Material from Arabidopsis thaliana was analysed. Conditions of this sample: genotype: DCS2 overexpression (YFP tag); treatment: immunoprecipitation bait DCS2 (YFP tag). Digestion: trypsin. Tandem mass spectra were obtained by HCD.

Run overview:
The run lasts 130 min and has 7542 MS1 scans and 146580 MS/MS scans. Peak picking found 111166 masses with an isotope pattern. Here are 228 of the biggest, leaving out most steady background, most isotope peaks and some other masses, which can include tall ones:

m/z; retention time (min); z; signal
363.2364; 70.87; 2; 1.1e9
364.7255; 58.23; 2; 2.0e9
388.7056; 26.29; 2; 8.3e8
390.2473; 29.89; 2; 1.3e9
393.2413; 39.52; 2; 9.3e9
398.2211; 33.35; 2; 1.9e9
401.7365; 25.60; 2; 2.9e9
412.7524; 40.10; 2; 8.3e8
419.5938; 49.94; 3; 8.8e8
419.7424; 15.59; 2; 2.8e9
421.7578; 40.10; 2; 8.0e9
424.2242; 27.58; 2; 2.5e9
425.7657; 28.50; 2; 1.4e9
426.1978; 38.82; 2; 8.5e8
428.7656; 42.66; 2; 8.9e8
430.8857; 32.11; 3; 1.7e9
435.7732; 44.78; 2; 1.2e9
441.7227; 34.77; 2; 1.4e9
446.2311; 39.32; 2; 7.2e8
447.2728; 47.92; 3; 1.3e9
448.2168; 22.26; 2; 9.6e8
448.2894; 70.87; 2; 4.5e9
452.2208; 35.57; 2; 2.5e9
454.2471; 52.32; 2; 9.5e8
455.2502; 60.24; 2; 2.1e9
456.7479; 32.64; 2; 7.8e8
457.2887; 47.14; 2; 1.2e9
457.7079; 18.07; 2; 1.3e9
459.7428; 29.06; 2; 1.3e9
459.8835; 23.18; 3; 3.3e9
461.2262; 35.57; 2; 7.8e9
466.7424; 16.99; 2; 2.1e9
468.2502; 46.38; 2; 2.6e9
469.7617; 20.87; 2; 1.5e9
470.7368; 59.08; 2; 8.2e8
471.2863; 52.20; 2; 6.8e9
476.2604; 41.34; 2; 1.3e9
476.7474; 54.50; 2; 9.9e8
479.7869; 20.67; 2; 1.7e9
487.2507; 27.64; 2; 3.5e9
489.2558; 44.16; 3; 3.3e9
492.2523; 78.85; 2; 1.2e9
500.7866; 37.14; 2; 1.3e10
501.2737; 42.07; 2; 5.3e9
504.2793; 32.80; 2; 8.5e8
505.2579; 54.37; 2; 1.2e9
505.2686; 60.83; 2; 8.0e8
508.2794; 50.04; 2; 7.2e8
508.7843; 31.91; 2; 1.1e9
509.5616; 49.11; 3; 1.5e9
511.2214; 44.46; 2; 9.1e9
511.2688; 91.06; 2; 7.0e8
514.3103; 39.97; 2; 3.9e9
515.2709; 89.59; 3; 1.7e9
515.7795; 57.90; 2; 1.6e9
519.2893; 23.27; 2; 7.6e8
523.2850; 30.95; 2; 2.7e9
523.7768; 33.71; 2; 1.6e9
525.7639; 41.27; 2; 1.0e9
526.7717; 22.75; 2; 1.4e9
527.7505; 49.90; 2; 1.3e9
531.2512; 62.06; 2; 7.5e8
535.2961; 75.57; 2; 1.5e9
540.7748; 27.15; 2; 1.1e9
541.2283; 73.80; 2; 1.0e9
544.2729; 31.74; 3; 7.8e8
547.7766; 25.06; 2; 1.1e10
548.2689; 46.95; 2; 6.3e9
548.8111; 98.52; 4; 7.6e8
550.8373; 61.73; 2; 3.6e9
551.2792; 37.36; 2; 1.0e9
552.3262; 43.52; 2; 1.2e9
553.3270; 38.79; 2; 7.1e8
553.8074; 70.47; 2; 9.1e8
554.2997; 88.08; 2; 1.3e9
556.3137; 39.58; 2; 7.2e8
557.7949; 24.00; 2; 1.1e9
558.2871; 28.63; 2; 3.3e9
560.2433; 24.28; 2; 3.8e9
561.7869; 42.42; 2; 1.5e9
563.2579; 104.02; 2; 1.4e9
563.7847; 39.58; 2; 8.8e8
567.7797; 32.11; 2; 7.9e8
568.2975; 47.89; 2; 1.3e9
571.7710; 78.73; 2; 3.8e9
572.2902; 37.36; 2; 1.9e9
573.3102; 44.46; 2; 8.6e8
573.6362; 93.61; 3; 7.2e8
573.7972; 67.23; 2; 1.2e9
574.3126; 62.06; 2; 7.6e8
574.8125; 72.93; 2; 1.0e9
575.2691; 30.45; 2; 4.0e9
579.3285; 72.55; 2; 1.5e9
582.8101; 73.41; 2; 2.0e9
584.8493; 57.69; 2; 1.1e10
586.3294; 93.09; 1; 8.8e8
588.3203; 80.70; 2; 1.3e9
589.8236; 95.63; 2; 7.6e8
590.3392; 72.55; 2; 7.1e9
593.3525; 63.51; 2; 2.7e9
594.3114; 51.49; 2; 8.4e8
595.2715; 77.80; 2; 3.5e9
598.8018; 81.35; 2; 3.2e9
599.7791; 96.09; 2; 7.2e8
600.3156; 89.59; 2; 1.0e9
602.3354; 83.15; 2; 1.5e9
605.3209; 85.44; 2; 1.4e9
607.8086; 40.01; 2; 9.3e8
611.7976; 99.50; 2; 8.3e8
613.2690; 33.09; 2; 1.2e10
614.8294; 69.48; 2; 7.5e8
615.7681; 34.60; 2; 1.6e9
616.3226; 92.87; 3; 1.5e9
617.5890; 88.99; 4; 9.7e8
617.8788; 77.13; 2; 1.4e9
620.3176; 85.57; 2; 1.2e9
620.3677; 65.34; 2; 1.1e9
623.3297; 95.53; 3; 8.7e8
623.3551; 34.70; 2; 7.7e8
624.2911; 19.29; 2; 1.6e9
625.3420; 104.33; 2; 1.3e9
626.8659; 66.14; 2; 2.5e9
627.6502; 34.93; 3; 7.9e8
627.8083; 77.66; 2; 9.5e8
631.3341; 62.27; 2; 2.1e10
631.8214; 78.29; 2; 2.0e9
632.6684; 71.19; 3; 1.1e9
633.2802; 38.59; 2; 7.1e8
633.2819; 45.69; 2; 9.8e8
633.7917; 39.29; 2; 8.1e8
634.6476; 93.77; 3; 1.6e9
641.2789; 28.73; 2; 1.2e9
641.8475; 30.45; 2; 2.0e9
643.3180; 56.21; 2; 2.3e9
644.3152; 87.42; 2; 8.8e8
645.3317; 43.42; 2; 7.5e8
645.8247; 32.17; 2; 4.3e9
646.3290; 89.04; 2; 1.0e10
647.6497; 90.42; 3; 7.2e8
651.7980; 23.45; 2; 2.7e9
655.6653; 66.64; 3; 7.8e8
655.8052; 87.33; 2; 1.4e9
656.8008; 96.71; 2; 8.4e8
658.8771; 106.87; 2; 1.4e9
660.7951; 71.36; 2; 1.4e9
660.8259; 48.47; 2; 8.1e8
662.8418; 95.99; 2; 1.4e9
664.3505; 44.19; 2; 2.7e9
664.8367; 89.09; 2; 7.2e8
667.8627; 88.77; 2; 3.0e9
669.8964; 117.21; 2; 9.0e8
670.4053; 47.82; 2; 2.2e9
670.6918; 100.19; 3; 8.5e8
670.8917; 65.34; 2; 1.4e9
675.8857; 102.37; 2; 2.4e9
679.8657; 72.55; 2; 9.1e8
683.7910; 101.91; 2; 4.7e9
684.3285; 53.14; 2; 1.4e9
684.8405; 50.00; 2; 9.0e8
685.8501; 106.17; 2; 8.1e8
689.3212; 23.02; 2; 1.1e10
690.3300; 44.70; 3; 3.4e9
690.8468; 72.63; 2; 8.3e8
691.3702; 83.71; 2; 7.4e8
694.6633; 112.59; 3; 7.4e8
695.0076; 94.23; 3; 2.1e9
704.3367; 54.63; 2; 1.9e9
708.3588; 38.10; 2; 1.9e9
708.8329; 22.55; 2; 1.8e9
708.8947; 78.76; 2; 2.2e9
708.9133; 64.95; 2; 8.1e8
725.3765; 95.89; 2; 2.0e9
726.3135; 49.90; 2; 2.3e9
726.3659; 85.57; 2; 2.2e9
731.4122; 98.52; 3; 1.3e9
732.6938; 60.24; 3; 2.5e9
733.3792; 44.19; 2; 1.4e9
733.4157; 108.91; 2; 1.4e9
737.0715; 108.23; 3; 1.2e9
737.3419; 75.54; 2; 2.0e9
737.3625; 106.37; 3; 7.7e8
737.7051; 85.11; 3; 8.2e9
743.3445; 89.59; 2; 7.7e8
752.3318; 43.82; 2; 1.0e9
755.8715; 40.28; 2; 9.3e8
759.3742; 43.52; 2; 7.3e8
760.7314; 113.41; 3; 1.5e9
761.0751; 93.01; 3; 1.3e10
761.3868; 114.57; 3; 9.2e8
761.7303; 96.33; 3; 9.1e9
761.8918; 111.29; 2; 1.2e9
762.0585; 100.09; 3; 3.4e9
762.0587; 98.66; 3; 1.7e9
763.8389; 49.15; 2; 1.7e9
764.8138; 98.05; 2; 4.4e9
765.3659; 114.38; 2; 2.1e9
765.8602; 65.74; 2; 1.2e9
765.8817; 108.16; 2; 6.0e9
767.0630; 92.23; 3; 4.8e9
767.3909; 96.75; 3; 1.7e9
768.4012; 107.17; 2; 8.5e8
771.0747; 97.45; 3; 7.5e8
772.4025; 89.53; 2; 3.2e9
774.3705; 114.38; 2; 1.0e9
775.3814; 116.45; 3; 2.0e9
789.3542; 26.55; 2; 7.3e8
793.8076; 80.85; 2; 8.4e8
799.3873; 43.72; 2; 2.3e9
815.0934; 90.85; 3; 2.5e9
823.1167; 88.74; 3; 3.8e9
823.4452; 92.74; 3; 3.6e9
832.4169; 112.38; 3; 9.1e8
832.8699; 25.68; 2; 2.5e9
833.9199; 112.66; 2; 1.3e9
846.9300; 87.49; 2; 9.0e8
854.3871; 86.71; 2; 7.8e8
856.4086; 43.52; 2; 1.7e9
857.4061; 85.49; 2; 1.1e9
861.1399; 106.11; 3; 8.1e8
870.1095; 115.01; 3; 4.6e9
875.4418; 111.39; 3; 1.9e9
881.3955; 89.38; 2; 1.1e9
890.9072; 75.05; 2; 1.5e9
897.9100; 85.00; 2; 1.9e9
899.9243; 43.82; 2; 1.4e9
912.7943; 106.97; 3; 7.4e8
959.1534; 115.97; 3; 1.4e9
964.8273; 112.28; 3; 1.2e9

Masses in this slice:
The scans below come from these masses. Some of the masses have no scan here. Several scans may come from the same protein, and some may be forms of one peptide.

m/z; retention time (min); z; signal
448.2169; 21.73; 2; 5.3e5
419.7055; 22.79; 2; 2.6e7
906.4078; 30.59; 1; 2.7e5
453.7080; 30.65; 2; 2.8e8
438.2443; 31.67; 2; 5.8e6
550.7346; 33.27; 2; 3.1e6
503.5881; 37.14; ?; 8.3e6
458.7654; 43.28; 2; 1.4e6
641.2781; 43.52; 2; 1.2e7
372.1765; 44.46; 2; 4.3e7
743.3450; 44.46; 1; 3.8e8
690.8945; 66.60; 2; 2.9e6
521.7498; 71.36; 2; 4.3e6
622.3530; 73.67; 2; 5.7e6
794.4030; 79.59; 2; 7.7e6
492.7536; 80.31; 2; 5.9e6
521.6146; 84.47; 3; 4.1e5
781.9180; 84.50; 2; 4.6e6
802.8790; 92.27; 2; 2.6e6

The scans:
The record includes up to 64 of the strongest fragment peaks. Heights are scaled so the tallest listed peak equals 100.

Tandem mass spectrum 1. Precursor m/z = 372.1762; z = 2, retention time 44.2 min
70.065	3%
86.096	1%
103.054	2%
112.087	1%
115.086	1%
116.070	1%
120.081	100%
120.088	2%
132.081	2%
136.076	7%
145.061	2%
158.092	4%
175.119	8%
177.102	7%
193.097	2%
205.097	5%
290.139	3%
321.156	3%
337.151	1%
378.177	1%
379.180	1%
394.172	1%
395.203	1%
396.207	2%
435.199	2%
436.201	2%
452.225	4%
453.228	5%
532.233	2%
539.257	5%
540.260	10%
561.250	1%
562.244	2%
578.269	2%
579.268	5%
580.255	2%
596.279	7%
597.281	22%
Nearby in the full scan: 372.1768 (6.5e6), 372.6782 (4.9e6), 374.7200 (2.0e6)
Assigned peaks: 175.12 = y1; 395.20 = y3; 452.23 = y4; 539.26 = y5; 596.28 = y6; 205.10 = b2; 158.09 = y1-NH3; 321.16 = y2-NH3; 378.18 = y3-NH3; 435.20 = y4-NH3; 578.27 = y6-H2O; 177.10 = a2; 145.06 = internal GS; 112.09 = Imm-R-NH3; 120.08 = Imm-F; 136.08 = Imm-Y
Best match: FGSGGYR (0.99)

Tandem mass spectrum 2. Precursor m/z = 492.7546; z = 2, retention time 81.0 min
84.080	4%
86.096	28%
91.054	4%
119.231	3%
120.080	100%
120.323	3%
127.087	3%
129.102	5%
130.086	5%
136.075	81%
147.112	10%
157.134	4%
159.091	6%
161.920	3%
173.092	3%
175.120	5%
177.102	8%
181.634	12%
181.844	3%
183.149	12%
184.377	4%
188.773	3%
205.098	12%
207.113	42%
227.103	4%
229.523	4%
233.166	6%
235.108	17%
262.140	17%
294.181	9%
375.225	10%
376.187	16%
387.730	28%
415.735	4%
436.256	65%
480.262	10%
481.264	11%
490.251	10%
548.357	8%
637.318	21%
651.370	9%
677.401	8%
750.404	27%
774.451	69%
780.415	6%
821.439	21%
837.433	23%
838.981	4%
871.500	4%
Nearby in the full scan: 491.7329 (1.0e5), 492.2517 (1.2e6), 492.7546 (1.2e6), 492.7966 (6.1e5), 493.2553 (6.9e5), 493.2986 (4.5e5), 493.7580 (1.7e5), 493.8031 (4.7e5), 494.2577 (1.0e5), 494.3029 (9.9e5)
Assigned peaks: 147.11 = y1; 262.14 = y2; 375.23 = y3; 490.25 = y4; 637.32 = y5; 750.40 = y6; 821.44 = y7; 235.11 = b2; 129.10 = y1-H2O; 130.09 = y1-NH3; 207.11 = a2; 376.19 = internal LFD; 84.08 = Imm-K-NH3; 86.10 = Imm-L/I; 120.08 = Imm-F; 136.08 = Imm-Y
Best match: YALFDLDK (0.99)

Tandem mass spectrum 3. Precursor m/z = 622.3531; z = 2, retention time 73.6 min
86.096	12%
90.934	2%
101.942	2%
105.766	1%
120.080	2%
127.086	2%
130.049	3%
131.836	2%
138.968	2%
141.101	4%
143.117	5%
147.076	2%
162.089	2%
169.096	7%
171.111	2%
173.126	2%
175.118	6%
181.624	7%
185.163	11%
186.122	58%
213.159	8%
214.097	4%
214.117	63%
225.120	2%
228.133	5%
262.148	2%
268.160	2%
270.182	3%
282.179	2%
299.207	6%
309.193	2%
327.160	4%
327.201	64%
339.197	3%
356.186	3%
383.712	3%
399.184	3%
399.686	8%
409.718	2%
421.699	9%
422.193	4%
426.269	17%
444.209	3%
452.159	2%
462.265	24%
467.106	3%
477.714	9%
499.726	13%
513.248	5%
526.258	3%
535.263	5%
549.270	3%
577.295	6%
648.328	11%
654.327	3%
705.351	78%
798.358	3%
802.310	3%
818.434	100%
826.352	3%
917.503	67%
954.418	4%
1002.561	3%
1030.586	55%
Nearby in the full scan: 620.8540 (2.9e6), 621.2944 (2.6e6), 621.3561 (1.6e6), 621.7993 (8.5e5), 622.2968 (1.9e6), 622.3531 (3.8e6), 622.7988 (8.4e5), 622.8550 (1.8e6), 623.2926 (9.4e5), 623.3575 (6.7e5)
Assigned peaks: 175.12 = y1; 262.15 = y2; 462.27 = y4; 577.30 = y5; 648.33 = y6; 705.35 = y7; 818.43 = y8; 409.72 = y8²⁺; 917.50 = y9; 1030.59 = y10; 214.12 = b2; 327.20 = b3; 426.27 = b4; 309.19 = b3-H2O; 186.12 = a2; 299.21 = a3; 143.12 = internal IG-CO; 171.11 = internal IG; 185.16 = internal VL-CO; 213.16 = internal VL; 270.18 = internal VIG; 86.10 = Imm-L/I
Best match: NVLVIGADSLSR (0.99)

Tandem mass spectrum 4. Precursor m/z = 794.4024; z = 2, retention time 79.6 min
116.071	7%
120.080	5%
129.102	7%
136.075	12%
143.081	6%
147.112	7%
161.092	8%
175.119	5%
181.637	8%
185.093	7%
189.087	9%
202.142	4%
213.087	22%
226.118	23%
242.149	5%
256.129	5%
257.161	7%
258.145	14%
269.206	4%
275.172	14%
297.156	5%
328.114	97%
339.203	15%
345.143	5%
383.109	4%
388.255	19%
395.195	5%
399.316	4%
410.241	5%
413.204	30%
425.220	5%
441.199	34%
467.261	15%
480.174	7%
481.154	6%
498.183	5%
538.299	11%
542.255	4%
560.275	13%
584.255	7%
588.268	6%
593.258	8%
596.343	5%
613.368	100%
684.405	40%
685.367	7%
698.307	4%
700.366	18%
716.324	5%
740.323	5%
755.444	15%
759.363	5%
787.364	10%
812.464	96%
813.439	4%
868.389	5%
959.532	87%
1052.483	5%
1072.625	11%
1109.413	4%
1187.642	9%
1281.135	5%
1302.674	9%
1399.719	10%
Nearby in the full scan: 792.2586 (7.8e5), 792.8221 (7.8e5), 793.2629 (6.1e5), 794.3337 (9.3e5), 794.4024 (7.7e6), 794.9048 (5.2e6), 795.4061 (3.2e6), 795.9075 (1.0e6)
Assigned peaks: 147.11 = y1; 275.17 = y2; 388.26 = y3; 613.37 = y5; 684.41 = y6; 755.44 = y7; 812.46 = y8; 959.53 = y9; 1072.63 = y10; 1187.64 = y11; 1302.67 = y12; 1399.72 = y13; 700.37 = y13²⁺; 189.09 = b2; 129.10 = y1-H2O; 257.16 = y2-H2O; 596.34 = y5-NH3; 498.18 = b5-H2O; 161.09 = a2; 258.15 = a3; 143.08 = internal AA; 185.09 = internal PD-CO; 213.09 = internal PD; 226.12 = internal PQ; 242.15 = internal QI; 297.16 = internal APQ; 328.11 = internal PDD; 339.20 = internal PQI; 410.24 = internal APQI; 441.20 = internal PDDL; 467.26 = internal PQIQ; 588.27 = internal PDDLF; 120.08 = Imm-F
Best match: STPDDLFGAAPQIQK (0.99)

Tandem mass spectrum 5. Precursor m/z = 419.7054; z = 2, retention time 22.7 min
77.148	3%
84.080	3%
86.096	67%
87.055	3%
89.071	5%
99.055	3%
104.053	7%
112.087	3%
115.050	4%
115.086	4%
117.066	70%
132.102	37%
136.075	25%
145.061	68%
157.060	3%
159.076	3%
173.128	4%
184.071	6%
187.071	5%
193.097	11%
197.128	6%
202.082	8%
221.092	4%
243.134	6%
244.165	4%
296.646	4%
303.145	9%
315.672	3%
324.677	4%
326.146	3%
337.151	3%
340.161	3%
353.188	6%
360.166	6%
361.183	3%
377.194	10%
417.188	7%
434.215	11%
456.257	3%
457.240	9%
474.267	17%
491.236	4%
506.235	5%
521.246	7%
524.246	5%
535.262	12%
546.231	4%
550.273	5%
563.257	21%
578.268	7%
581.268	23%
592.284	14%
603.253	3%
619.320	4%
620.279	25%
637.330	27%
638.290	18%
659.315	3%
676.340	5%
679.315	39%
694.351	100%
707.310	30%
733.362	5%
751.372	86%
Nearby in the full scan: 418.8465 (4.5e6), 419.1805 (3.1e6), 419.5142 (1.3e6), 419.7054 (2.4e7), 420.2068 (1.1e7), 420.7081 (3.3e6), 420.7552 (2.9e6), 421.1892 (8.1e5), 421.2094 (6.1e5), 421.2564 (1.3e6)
Assigned peaks: 132.10 = y1; 474.27 = y4; 637.33 = y5; 694.35 = y6; 751.37 = y7; 145.06 = b2; 202.08 = b3; 521.25 = b5; 578.27 = b6; 707.31 = b7; 243.13 = y2-H2O; 456.26 = y4-H2O; 457.24 = y4-NH3; 619.32 = y5-H2O; 676.34 = y6-H2O; 733.36 = y7-H2O; 184.07 = b3-H2O; 117.07 = a2; 550.27 = a6; 679.32 = a7; 87.06 = internal GG-CO; 115.05 = internal GG; 159.08 = internal GE-CO; 187.07 = internal GE; 193.10 = internal GY-CO; 221.09 = internal GY; 377.19 = internal GYR; 434.22 = internal GGYR; 506.24 = internal YRGE; 86.10 = Imm-L/I; 112.09 = Imm-R-NH3; 136.08 = Imm-Y
Best match: SGGYRGEI (0.99)

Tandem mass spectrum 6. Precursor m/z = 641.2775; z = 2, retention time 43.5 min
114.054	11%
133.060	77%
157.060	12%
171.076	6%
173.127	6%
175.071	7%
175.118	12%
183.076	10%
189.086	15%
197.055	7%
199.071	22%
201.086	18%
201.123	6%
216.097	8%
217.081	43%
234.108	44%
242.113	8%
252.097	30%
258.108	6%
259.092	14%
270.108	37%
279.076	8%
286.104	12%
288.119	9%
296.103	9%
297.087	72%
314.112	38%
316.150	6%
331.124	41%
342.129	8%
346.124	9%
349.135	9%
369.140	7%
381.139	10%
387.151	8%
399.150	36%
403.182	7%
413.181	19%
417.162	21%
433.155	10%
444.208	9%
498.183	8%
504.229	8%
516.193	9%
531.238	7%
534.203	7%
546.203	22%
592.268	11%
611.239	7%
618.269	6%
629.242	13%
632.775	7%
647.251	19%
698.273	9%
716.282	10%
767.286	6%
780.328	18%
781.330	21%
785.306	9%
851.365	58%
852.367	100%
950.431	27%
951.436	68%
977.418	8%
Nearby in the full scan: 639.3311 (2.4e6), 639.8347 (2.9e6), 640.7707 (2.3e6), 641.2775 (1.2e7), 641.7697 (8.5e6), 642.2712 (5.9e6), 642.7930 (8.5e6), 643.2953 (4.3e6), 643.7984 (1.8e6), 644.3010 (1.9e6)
Assigned peaks: none made
Best match: not identified

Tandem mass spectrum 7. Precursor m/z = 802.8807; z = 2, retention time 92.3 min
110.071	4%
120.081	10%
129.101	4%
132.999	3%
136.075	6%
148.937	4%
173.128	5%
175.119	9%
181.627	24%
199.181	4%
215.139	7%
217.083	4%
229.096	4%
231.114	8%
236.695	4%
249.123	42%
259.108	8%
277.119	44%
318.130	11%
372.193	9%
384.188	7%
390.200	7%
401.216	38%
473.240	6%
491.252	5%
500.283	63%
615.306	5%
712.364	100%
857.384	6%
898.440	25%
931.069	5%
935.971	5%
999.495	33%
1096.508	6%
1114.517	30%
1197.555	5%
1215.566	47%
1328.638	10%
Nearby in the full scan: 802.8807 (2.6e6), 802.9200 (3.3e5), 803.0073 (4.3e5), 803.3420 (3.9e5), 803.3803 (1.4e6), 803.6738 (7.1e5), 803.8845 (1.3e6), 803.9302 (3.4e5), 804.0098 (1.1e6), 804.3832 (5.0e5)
Assigned peaks: 175.12 = y1; 401.22 = y3; 500.28 = y4; 615.31 = y5; 712.36 = y6; 898.44 = y7; 999.50 = y8; 1114.52 = y9; 1215.57 = y10; 1328.64 = y11; 277.12 = b2; 390.20 = b3; 491.25 = b4; 384.19 = y3-NH3; 1096.51 = y9-H2O; 1197.56 = y10-H2O; 259.11 = b2-H2O; 372.19 = b3-H2O; 473.24 = b4-H2O; 249.12 = a2; 215.14 = internal IT; 217.08 = internal TD; 318.13 = internal TDT; 120.08 = Imm-F
Best match: EFITDTWPDVPER (0.99)

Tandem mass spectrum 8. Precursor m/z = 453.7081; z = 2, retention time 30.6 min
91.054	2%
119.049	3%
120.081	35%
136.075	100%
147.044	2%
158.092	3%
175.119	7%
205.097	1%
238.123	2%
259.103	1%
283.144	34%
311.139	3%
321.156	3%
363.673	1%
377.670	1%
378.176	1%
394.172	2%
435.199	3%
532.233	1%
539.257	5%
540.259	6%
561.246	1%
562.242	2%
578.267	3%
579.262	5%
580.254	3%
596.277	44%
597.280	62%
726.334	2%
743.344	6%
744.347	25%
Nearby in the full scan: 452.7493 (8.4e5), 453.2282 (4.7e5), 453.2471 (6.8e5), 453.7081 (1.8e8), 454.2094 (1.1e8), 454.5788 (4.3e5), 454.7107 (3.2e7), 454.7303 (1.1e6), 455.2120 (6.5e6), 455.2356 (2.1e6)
Relative to scan 1, the neutral mass is about 163.06 Da heavier. The peaks in common include scan 1's y1, y5 and y6.
Assigned peaks: 175.12 = y1; 539.26 = y5; 596.28 = y6; 743.34 = y7; 311.14 = b2; 158.09 = y1-NH3; 321.16 = y2-NH3; 378.18 = y3-NH3; 435.20 = y4-NH3; 578.27 = y6-H2O; 283.14 = a2; 205.10 = internal FG; 259.10 = internal GSGG; 120.08 = Imm-F; 136.08 = Imm-Y
Best match: YFGSGGYR (0.99)

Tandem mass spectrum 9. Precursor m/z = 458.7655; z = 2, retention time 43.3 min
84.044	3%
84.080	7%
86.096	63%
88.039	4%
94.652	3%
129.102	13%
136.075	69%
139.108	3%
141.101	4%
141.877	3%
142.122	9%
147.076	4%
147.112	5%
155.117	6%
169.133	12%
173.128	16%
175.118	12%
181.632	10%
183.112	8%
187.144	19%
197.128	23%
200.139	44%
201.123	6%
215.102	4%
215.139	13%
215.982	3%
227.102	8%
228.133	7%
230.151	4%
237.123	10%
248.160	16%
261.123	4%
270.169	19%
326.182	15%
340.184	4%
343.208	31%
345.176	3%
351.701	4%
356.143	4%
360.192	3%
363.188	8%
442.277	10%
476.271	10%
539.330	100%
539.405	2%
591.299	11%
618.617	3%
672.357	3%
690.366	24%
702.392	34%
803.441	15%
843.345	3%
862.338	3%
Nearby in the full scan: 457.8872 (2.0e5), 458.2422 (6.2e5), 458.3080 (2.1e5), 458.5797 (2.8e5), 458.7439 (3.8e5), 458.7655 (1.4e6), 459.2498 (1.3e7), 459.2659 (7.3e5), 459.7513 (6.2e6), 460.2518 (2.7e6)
Assigned peaks: 175.12 = y1; 343.21 = y3; 442.28 = y4; 539.33 = y5; 270.17 = y5²⁺; 702.39 = y6; 351.70 = y6²⁺; 803.44 = y7; 215.14 = b2; 326.18 = y3-NH3; 197.13 = b2-H2O; 360.19 = b3-H2O; 187.14 = a2; 261.12 = internal YP; 86.10 = Imm-L/I; 136.08 = Imm-Y
Best match: ITYPVPAR (0.99)

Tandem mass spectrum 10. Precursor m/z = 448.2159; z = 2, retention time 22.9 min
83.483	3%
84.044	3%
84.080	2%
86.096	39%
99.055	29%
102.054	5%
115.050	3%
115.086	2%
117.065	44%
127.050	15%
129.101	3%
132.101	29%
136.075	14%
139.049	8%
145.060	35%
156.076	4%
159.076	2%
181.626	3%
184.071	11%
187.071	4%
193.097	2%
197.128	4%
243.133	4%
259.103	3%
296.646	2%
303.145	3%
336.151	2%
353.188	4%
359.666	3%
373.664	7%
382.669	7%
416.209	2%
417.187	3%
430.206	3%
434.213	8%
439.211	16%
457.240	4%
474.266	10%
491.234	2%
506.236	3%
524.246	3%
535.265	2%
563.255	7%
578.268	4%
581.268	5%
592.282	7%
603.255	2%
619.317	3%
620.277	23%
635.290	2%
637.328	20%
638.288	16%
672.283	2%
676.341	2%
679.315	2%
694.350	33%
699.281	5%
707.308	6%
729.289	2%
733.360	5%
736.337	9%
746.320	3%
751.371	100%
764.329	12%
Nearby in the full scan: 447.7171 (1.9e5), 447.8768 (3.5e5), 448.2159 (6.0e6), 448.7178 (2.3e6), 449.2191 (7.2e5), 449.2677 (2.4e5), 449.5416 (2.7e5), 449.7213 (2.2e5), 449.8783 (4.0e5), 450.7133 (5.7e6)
Against scan 5, the neutral mass is about 57.02 Da heavier. The peaks in common include scan 5's y1, y4, y5, y6 and y7. Moved by the same mass: scan 5's b3 to 259.10 (b4 here), b5 to 578.27 (b6 here), b6 to 635.29 (b7 here), b7 to 764.33 (b8 here).
Assigned peaks: 132.10 = y1; 474.27 = y4; 637.33 = y5; 694.35 = y6; 751.37 = y7; 145.06 = b2; 259.10 = b4; 578.27 = b6; 635.29 = b7; 764.33 = b8; 382.67 = b8²⁺; 243.13 = y2-H2O; 457.24 = y4-NH3; 619.32 = y5-H2O; 676.34 = y6-H2O; 733.36 = y7-H2O; 127.05 = b2-H2O; 184.07 = b3-H2O; 746.32 = b8-H2O; 373.66 = b8-H2O²⁺; 117.07 = a2; 736.34 = a8; 439.21 = precursor-H2O²⁺; 115.05 = internal GG; 159.08 = internal GE-CO; 187.07 = internal GE; 434.21 = internal GGYR; 506.24 = internal YRGE; 84.04 = Imm-E-H2O; 86.10 = Imm-L/I; 102.05 = Imm-E; 136.08 = Imm-Y
Best match: GSGGYRGEI (0.99)

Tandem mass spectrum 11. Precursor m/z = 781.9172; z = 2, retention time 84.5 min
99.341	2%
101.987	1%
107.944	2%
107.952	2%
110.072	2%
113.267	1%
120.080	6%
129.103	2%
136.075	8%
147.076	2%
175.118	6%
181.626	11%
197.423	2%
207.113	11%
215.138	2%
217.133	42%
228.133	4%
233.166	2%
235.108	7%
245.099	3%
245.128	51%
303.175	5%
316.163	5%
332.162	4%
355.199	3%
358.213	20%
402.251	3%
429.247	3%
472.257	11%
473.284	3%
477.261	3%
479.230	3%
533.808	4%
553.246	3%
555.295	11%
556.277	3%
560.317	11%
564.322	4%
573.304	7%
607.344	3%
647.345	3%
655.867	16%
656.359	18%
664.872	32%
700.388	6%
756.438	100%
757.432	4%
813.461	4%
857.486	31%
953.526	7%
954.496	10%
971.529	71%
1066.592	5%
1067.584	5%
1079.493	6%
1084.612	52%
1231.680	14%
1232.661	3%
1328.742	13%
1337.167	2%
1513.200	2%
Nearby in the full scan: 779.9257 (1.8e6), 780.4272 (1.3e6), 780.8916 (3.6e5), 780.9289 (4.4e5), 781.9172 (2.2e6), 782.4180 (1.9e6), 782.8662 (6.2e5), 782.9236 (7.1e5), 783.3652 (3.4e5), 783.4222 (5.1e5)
Assigned peaks: 175.12 = y1; 303.18 = y2; 402.25 = y3; 473.28 = y4; 560.32 = y5; 756.44 = y7; 857.49 = y8; 429.25 = y8²⁺; 971.53 = y9; 1084.61 = y10; 1231.68 = y11; 1328.74 = y12; 664.87 = y12²⁺; 700.39 = y13²⁺; 235.11 = b2; 332.16 = b3; 479.23 = b4; 953.53 = y9-H2O; 954.50 = y9-NH3; 477.26 = y9-H2O²⁺; 1066.59 = y10-H2O; 1067.58 = y10-NH3; 533.81 = y10-H2O²⁺; 607.34 = y11-H2O²⁺; 655.87 = y12-H2O²⁺; 656.36 = y12-NH3²⁺; 207.11 = a2; 217.13 = internal PF-CO; 228.13 = internal LN; 245.13 = internal PF; 355.20 = internal PVSA; 358.21 = internal PFL; 472.26 = internal PFLN; 573.30 = internal PFLNT; 120.08 = Imm-F; 136.08 = Imm-Y
Best match: YAPFLNTPVSAVQR (0.99)

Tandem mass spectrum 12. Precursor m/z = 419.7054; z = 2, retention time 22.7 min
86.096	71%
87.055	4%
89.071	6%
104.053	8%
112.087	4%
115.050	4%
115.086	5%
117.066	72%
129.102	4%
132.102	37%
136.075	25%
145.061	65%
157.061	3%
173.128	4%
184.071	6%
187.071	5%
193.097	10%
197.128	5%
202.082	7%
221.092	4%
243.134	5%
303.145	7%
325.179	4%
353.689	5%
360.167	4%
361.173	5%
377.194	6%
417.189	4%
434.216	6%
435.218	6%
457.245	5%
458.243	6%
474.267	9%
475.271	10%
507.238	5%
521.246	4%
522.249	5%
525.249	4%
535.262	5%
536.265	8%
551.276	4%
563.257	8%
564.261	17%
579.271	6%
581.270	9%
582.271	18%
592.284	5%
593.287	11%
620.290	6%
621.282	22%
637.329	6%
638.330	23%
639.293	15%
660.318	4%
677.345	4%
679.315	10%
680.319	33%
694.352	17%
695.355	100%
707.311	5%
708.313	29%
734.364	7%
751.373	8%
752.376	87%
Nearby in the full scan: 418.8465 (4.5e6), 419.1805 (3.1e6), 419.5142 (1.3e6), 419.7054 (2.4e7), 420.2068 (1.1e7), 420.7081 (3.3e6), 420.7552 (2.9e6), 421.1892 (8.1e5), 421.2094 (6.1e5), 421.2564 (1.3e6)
The same precursor as scan 5 and at about the same time. Recurring here: that scan's b3, b5, b7, y1, y4, y5, y6 and y7.
Assigned peaks: 132.10 = y1; 474.27 = y4; 637.33 = y5; 694.35 = y6; 751.37 = y7; 145.06 = b2; 202.08 = b3; 521.25 = b5; 707.31 = b7; 243.13 = y2-H2O; 457.25 = y4-NH3; 184.07 = b3-H2O; 117.07 = a2; 679.32 = a7; 377.19 = internal GYR; 434.22 = internal GGYR; 86.10 = Imm-L/I; 112.09 = Imm-R-NH3; 136.08 = Imm-Y
Best match: SGGYRGEI (0.99)

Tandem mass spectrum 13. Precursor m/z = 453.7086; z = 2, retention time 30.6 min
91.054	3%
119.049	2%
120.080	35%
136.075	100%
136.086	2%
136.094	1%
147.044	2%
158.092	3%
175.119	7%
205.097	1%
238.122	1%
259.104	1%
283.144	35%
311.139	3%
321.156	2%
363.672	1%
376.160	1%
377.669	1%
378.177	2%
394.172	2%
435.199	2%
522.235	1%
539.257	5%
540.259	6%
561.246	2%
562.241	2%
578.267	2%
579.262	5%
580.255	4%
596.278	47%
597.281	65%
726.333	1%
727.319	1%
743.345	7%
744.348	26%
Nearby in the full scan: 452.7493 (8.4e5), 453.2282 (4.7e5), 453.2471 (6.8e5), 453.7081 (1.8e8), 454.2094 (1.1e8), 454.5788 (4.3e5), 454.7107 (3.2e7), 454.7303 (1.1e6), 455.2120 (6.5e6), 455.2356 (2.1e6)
The same precursor as scan 8 and at about the same time. Shared peaks include scan 8's b2, y1, y5, y6 and y7.
Assigned peaks: 175.12 = y1; 539.26 = y5; 596.28 = y6; 743.35 = y7; 311.14 = b2; 158.09 = y1-NH3; 321.16 = y2-NH3; 378.18 = y3-NH3; 435.20 = y4-NH3; 522.24 = y5-NH3; 578.27 = y6-H2O; 283.14 = a2; 205.10 = internal FG; 259.10 = internal GSGG; 120.08 = Imm-F; 136.08 = Imm-Y
Best match: YFGSGGYR (0.99)

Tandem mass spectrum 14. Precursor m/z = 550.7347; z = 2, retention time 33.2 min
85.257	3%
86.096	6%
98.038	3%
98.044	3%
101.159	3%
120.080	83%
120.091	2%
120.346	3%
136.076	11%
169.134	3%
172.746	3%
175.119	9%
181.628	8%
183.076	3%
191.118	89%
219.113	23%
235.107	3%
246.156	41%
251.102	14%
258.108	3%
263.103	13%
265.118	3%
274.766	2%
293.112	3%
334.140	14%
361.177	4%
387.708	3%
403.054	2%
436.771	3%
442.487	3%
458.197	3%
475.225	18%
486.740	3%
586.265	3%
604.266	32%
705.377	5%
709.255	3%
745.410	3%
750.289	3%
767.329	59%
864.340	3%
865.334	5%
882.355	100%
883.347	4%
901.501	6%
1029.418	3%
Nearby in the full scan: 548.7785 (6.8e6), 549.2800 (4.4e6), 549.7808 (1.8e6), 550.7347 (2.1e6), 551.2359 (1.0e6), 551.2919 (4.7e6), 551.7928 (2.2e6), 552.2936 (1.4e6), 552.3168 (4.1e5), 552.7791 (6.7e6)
Assigned peaks: 175.12 = y1; 246.16 = y2; 361.18 = y3; 475.23 = y4; 604.27 = y5; 767.33 = y6; 882.36 = y7; 1029.42 = y8; 219.11 = b2; 334.14 = b3; 458.20 = y4-NH3; 864.34 = y7-H2O; 865.33 = y7-NH3; 191.12 = a2; 235.11 = internal FD-CO; 263.10 = internal FD; 265.12 = internal YE-CO; 293.11 = internal YE; 120.08 = Imm-F; 136.08 = Imm-Y
Best match: AFDYENDAR (0.99)

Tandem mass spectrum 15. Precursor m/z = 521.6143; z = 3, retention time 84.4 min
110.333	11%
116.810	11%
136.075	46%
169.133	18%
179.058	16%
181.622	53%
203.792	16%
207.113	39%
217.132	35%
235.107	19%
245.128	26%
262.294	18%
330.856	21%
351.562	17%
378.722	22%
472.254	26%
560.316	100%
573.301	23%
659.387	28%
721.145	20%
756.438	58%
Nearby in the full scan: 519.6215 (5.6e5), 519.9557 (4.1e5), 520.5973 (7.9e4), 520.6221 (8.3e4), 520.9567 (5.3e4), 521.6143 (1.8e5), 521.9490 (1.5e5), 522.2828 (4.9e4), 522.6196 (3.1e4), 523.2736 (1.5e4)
Same neutral mass as scan 11, at another charge and at about the same time. The peaks in common include that scan's b2, y5 and y7.
Assigned peaks: 560.32 = y5; 659.39 = y6; 756.44 = y7; 378.72 = y7²⁺; 235.11 = b2; 207.11 = a2; 217.13 = internal PF-CO; 245.13 = internal PF; 472.25 = internal PFLN; 573.30 = internal PFLNT; 136.08 = Imm-Y
Best match: YAPFLNTPVSAVQR (0.90)

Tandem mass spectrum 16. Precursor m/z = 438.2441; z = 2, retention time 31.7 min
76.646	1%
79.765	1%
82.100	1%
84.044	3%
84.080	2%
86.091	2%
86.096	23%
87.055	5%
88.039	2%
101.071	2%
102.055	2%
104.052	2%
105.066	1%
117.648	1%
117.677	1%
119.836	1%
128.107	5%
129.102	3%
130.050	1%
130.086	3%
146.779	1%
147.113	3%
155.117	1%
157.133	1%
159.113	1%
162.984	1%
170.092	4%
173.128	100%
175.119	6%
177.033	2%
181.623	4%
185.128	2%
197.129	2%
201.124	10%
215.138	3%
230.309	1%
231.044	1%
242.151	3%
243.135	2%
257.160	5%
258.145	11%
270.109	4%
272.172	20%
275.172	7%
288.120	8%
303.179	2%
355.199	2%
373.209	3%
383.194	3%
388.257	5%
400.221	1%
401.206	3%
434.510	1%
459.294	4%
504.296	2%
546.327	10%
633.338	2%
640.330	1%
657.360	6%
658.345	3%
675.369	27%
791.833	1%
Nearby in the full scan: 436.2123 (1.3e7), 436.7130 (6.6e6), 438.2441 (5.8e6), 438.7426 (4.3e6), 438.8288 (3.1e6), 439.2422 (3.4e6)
Assigned peaks: 147.11 = y1; 275.17 = y2; 388.26 = y3; 459.29 = y4; 546.33 = y5; 675.37 = y6; 201.12 = b2; 129.10 = y1-H2O; 130.09 = y1-NH3; 257.16 = y2-H2O; 258.15 = y2-NH3; 657.36 = y6-H2O; 658.35 = y6-NH3; 173.13 = a2; 157.13 = internal AL-CO; 185.13 = internal AL; 215.14 = internal IE-CO; 242.15 = internal LQ; 243.14 = internal IE; 270.11 = internal ESA-H2O; 288.12 = internal ESA; 400.22 = internal SALQ; 401.21 = internal IESA; 84.04 = Imm-E-H2O; 84.08 = Imm-K-NH3; 86.10 = Imm-L/I; 101.07 = Imm-Q; 102.06 = Imm-E
Best match: SIESALQK (0.99)

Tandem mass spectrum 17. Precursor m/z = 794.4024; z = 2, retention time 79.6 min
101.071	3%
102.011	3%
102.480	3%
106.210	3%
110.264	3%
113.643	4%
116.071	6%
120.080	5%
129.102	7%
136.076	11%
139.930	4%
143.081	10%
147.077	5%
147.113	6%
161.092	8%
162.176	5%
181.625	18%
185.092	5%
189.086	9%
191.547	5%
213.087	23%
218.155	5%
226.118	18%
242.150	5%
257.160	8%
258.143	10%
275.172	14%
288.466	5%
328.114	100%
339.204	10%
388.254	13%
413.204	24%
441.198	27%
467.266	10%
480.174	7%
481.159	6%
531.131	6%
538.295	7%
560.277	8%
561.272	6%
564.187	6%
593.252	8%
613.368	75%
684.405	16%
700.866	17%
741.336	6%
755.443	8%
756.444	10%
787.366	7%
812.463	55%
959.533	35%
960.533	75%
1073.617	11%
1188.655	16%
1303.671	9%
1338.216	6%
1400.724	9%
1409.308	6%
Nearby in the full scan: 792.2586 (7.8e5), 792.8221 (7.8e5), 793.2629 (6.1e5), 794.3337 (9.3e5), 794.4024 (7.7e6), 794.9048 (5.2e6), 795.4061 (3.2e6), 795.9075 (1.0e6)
Same precursor as scan 4 and at about the same time. Shared peaks include that scan's y1, y2, y3, y5, y6, y7, y8 and y9.
Assigned peaks: 147.11 = y1; 275.17 = y2; 388.25 = y3; 613.37 = y5; 684.41 = y6; 755.44 = y7; 812.46 = y8; 959.53 = y9; 189.09 = b2; 129.10 = y1-H2O; 257.16 = y2-H2O; 161.09 = a2; 258.14 = a3; 328.11 = internal PDD; 339.20 = internal PQI; 441.20 = internal PDDL; 101.07 = Imm-Q; 120.08 = Imm-F
Best match: STPDDLFGAAPQIQK (0.99)

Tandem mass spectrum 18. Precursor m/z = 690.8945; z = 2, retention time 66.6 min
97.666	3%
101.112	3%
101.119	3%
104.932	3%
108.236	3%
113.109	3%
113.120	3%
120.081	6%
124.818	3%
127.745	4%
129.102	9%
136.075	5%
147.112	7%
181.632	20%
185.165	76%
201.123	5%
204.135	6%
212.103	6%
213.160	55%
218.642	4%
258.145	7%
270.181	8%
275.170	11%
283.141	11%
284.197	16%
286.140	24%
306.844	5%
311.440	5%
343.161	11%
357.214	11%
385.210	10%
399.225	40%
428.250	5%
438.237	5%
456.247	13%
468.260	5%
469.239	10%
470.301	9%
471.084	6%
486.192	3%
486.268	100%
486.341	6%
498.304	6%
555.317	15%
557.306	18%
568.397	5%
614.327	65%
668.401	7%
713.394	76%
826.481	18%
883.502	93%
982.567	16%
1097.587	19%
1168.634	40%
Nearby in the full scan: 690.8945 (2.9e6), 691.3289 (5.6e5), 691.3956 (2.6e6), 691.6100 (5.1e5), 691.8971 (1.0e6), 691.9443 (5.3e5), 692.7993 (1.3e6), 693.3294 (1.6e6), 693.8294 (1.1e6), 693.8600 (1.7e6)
Assigned peaks: 147.11 = y1; 204.14 = y2; 275.17 = y3; 486.27 = y5; 557.31 = y6; 614.33 = y7; 713.39 = y8; 826.48 = y9; 883.50 = y10; 982.57 = y11; 1097.59 = y12; 1168.63 = y13; 213.16 = b2; 284.20 = b3; 399.23 = b4; 555.32 = b6; 668.40 = b7; 129.10 = y1-H2O; 258.15 = y3-NH3; 469.24 = y5-NH3; 185.17 = a2; 212.10 = internal PN; 270.18 = internal VGI; 283.14 = internal APN; 286.14 = internal VAD; 343.16 = internal ADVG; 385.21 = internal VADV
Best match: LVADVGIVGAPNAGK (0.99)

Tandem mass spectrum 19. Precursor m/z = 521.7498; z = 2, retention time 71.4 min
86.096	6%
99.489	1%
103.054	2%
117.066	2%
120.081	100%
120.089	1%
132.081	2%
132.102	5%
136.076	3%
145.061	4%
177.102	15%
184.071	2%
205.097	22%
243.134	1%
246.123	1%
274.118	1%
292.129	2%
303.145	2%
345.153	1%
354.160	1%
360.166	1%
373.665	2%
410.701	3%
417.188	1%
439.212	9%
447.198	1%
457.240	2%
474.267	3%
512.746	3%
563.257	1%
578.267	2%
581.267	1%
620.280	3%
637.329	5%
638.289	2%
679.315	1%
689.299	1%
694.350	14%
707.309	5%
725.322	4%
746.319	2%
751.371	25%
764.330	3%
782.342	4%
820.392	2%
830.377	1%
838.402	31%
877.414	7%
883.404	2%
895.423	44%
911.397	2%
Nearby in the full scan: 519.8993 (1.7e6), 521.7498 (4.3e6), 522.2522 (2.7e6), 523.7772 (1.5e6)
Relative to scan 10, this peptide measures about 147.07 Da heavier. The peaks in common include that scan's y1, y4, y5, y6 and y7. Shifted by that mass: that scan's b2 to 292.13 (b3 here), b8 to 911.40 (b9 here).
Assigned peaks: 132.10 = y1; 474.27 = y4; 637.33 = y5; 694.35 = y6; 751.37 = y7; 838.40 = y8; 895.42 = y9; 205.10 = b2; 292.13 = b3; 911.40 = b9; 243.13 = y2-H2O; 457.24 = y4-NH3; 820.39 = y8-H2O; 410.70 = y8-H2O²⁺; 877.41 = y9-H2O; 439.21 = y9-H2O²⁺; 274.12 = b3-H2O; 447.20 = b9-H2O²⁺; 177.10 = a2; 883.40 = a9; 512.75 = precursor-H2O²⁺; 117.07 = internal GS-CO; 145.06 = internal GS; 86.10 = Imm-L/I; 120.08 = Imm-F; 136.08 = Imm-Y
Best match: FGSGGYRGEI (0.99)

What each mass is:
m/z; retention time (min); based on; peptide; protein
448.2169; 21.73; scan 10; GSGGYRGEI; RH35
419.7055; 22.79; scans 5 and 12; SGGYRGEI; RH35
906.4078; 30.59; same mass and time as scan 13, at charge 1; YFGSGGYR; RH35
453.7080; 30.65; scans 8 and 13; YFGSGGYR; RH35
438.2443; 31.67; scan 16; SIESALQK; At1g62640
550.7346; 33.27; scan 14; AFDYENDAR; AT3g02420/F16B3_5 (Q9M898)
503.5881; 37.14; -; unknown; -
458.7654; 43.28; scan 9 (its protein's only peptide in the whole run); ITYPVPAR; RPS2 (rests on one peptide)
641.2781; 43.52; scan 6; unknown; -
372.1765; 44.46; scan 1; FGSGGYR; RH35
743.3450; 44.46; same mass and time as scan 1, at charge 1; FGSGGYR; RH35
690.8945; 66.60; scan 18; LVADVGIVGAPNAGK; OBGL
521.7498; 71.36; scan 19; FGSGGYRGEI; RH35
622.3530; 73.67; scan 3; NVLVIGADSLSR; At1g62640
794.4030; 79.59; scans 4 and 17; STPDDLFGAAPQIQK; At1g62640
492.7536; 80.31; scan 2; YALFDLDK; DUF1365 family protein (Q8L8W2)
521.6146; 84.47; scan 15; YAPFLNTPVSAVQR; AT3g02420/F16B3_5 (Q9M898)
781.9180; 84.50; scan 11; YAPFLNTPVSAVQR; AT3g02420/F16B3_5 (Q9M898)
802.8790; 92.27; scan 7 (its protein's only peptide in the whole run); EFITDTWPDVPER; hypothetical protein (A0A7G2F7P3) (rests on one peptide)

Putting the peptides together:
- Scans 1, 5, 8, 10, 12, 13 and 19: 5 peptides of DEAD-box ATP-dependent RNA helicase 35 (RH35, Q9LU46). These scans cover residues 581-591 of its 591 residues.
- Scans 3, 4, 16 and 17: 3 peptides of Beta-ketoacyl-[acyl-carrier-protein] synthase III, chloroplastic (At1g62640, P49243). These scans cover residues 148-162, 200-211 and 309-316 of its 404 residues.
- Scans 11, 14 and 15: 2 peptides of AT3g02420/F16B3_5 (At3g02420, Q9M898). These scans cover residues 18-26 and 331-344 of its 348 residues.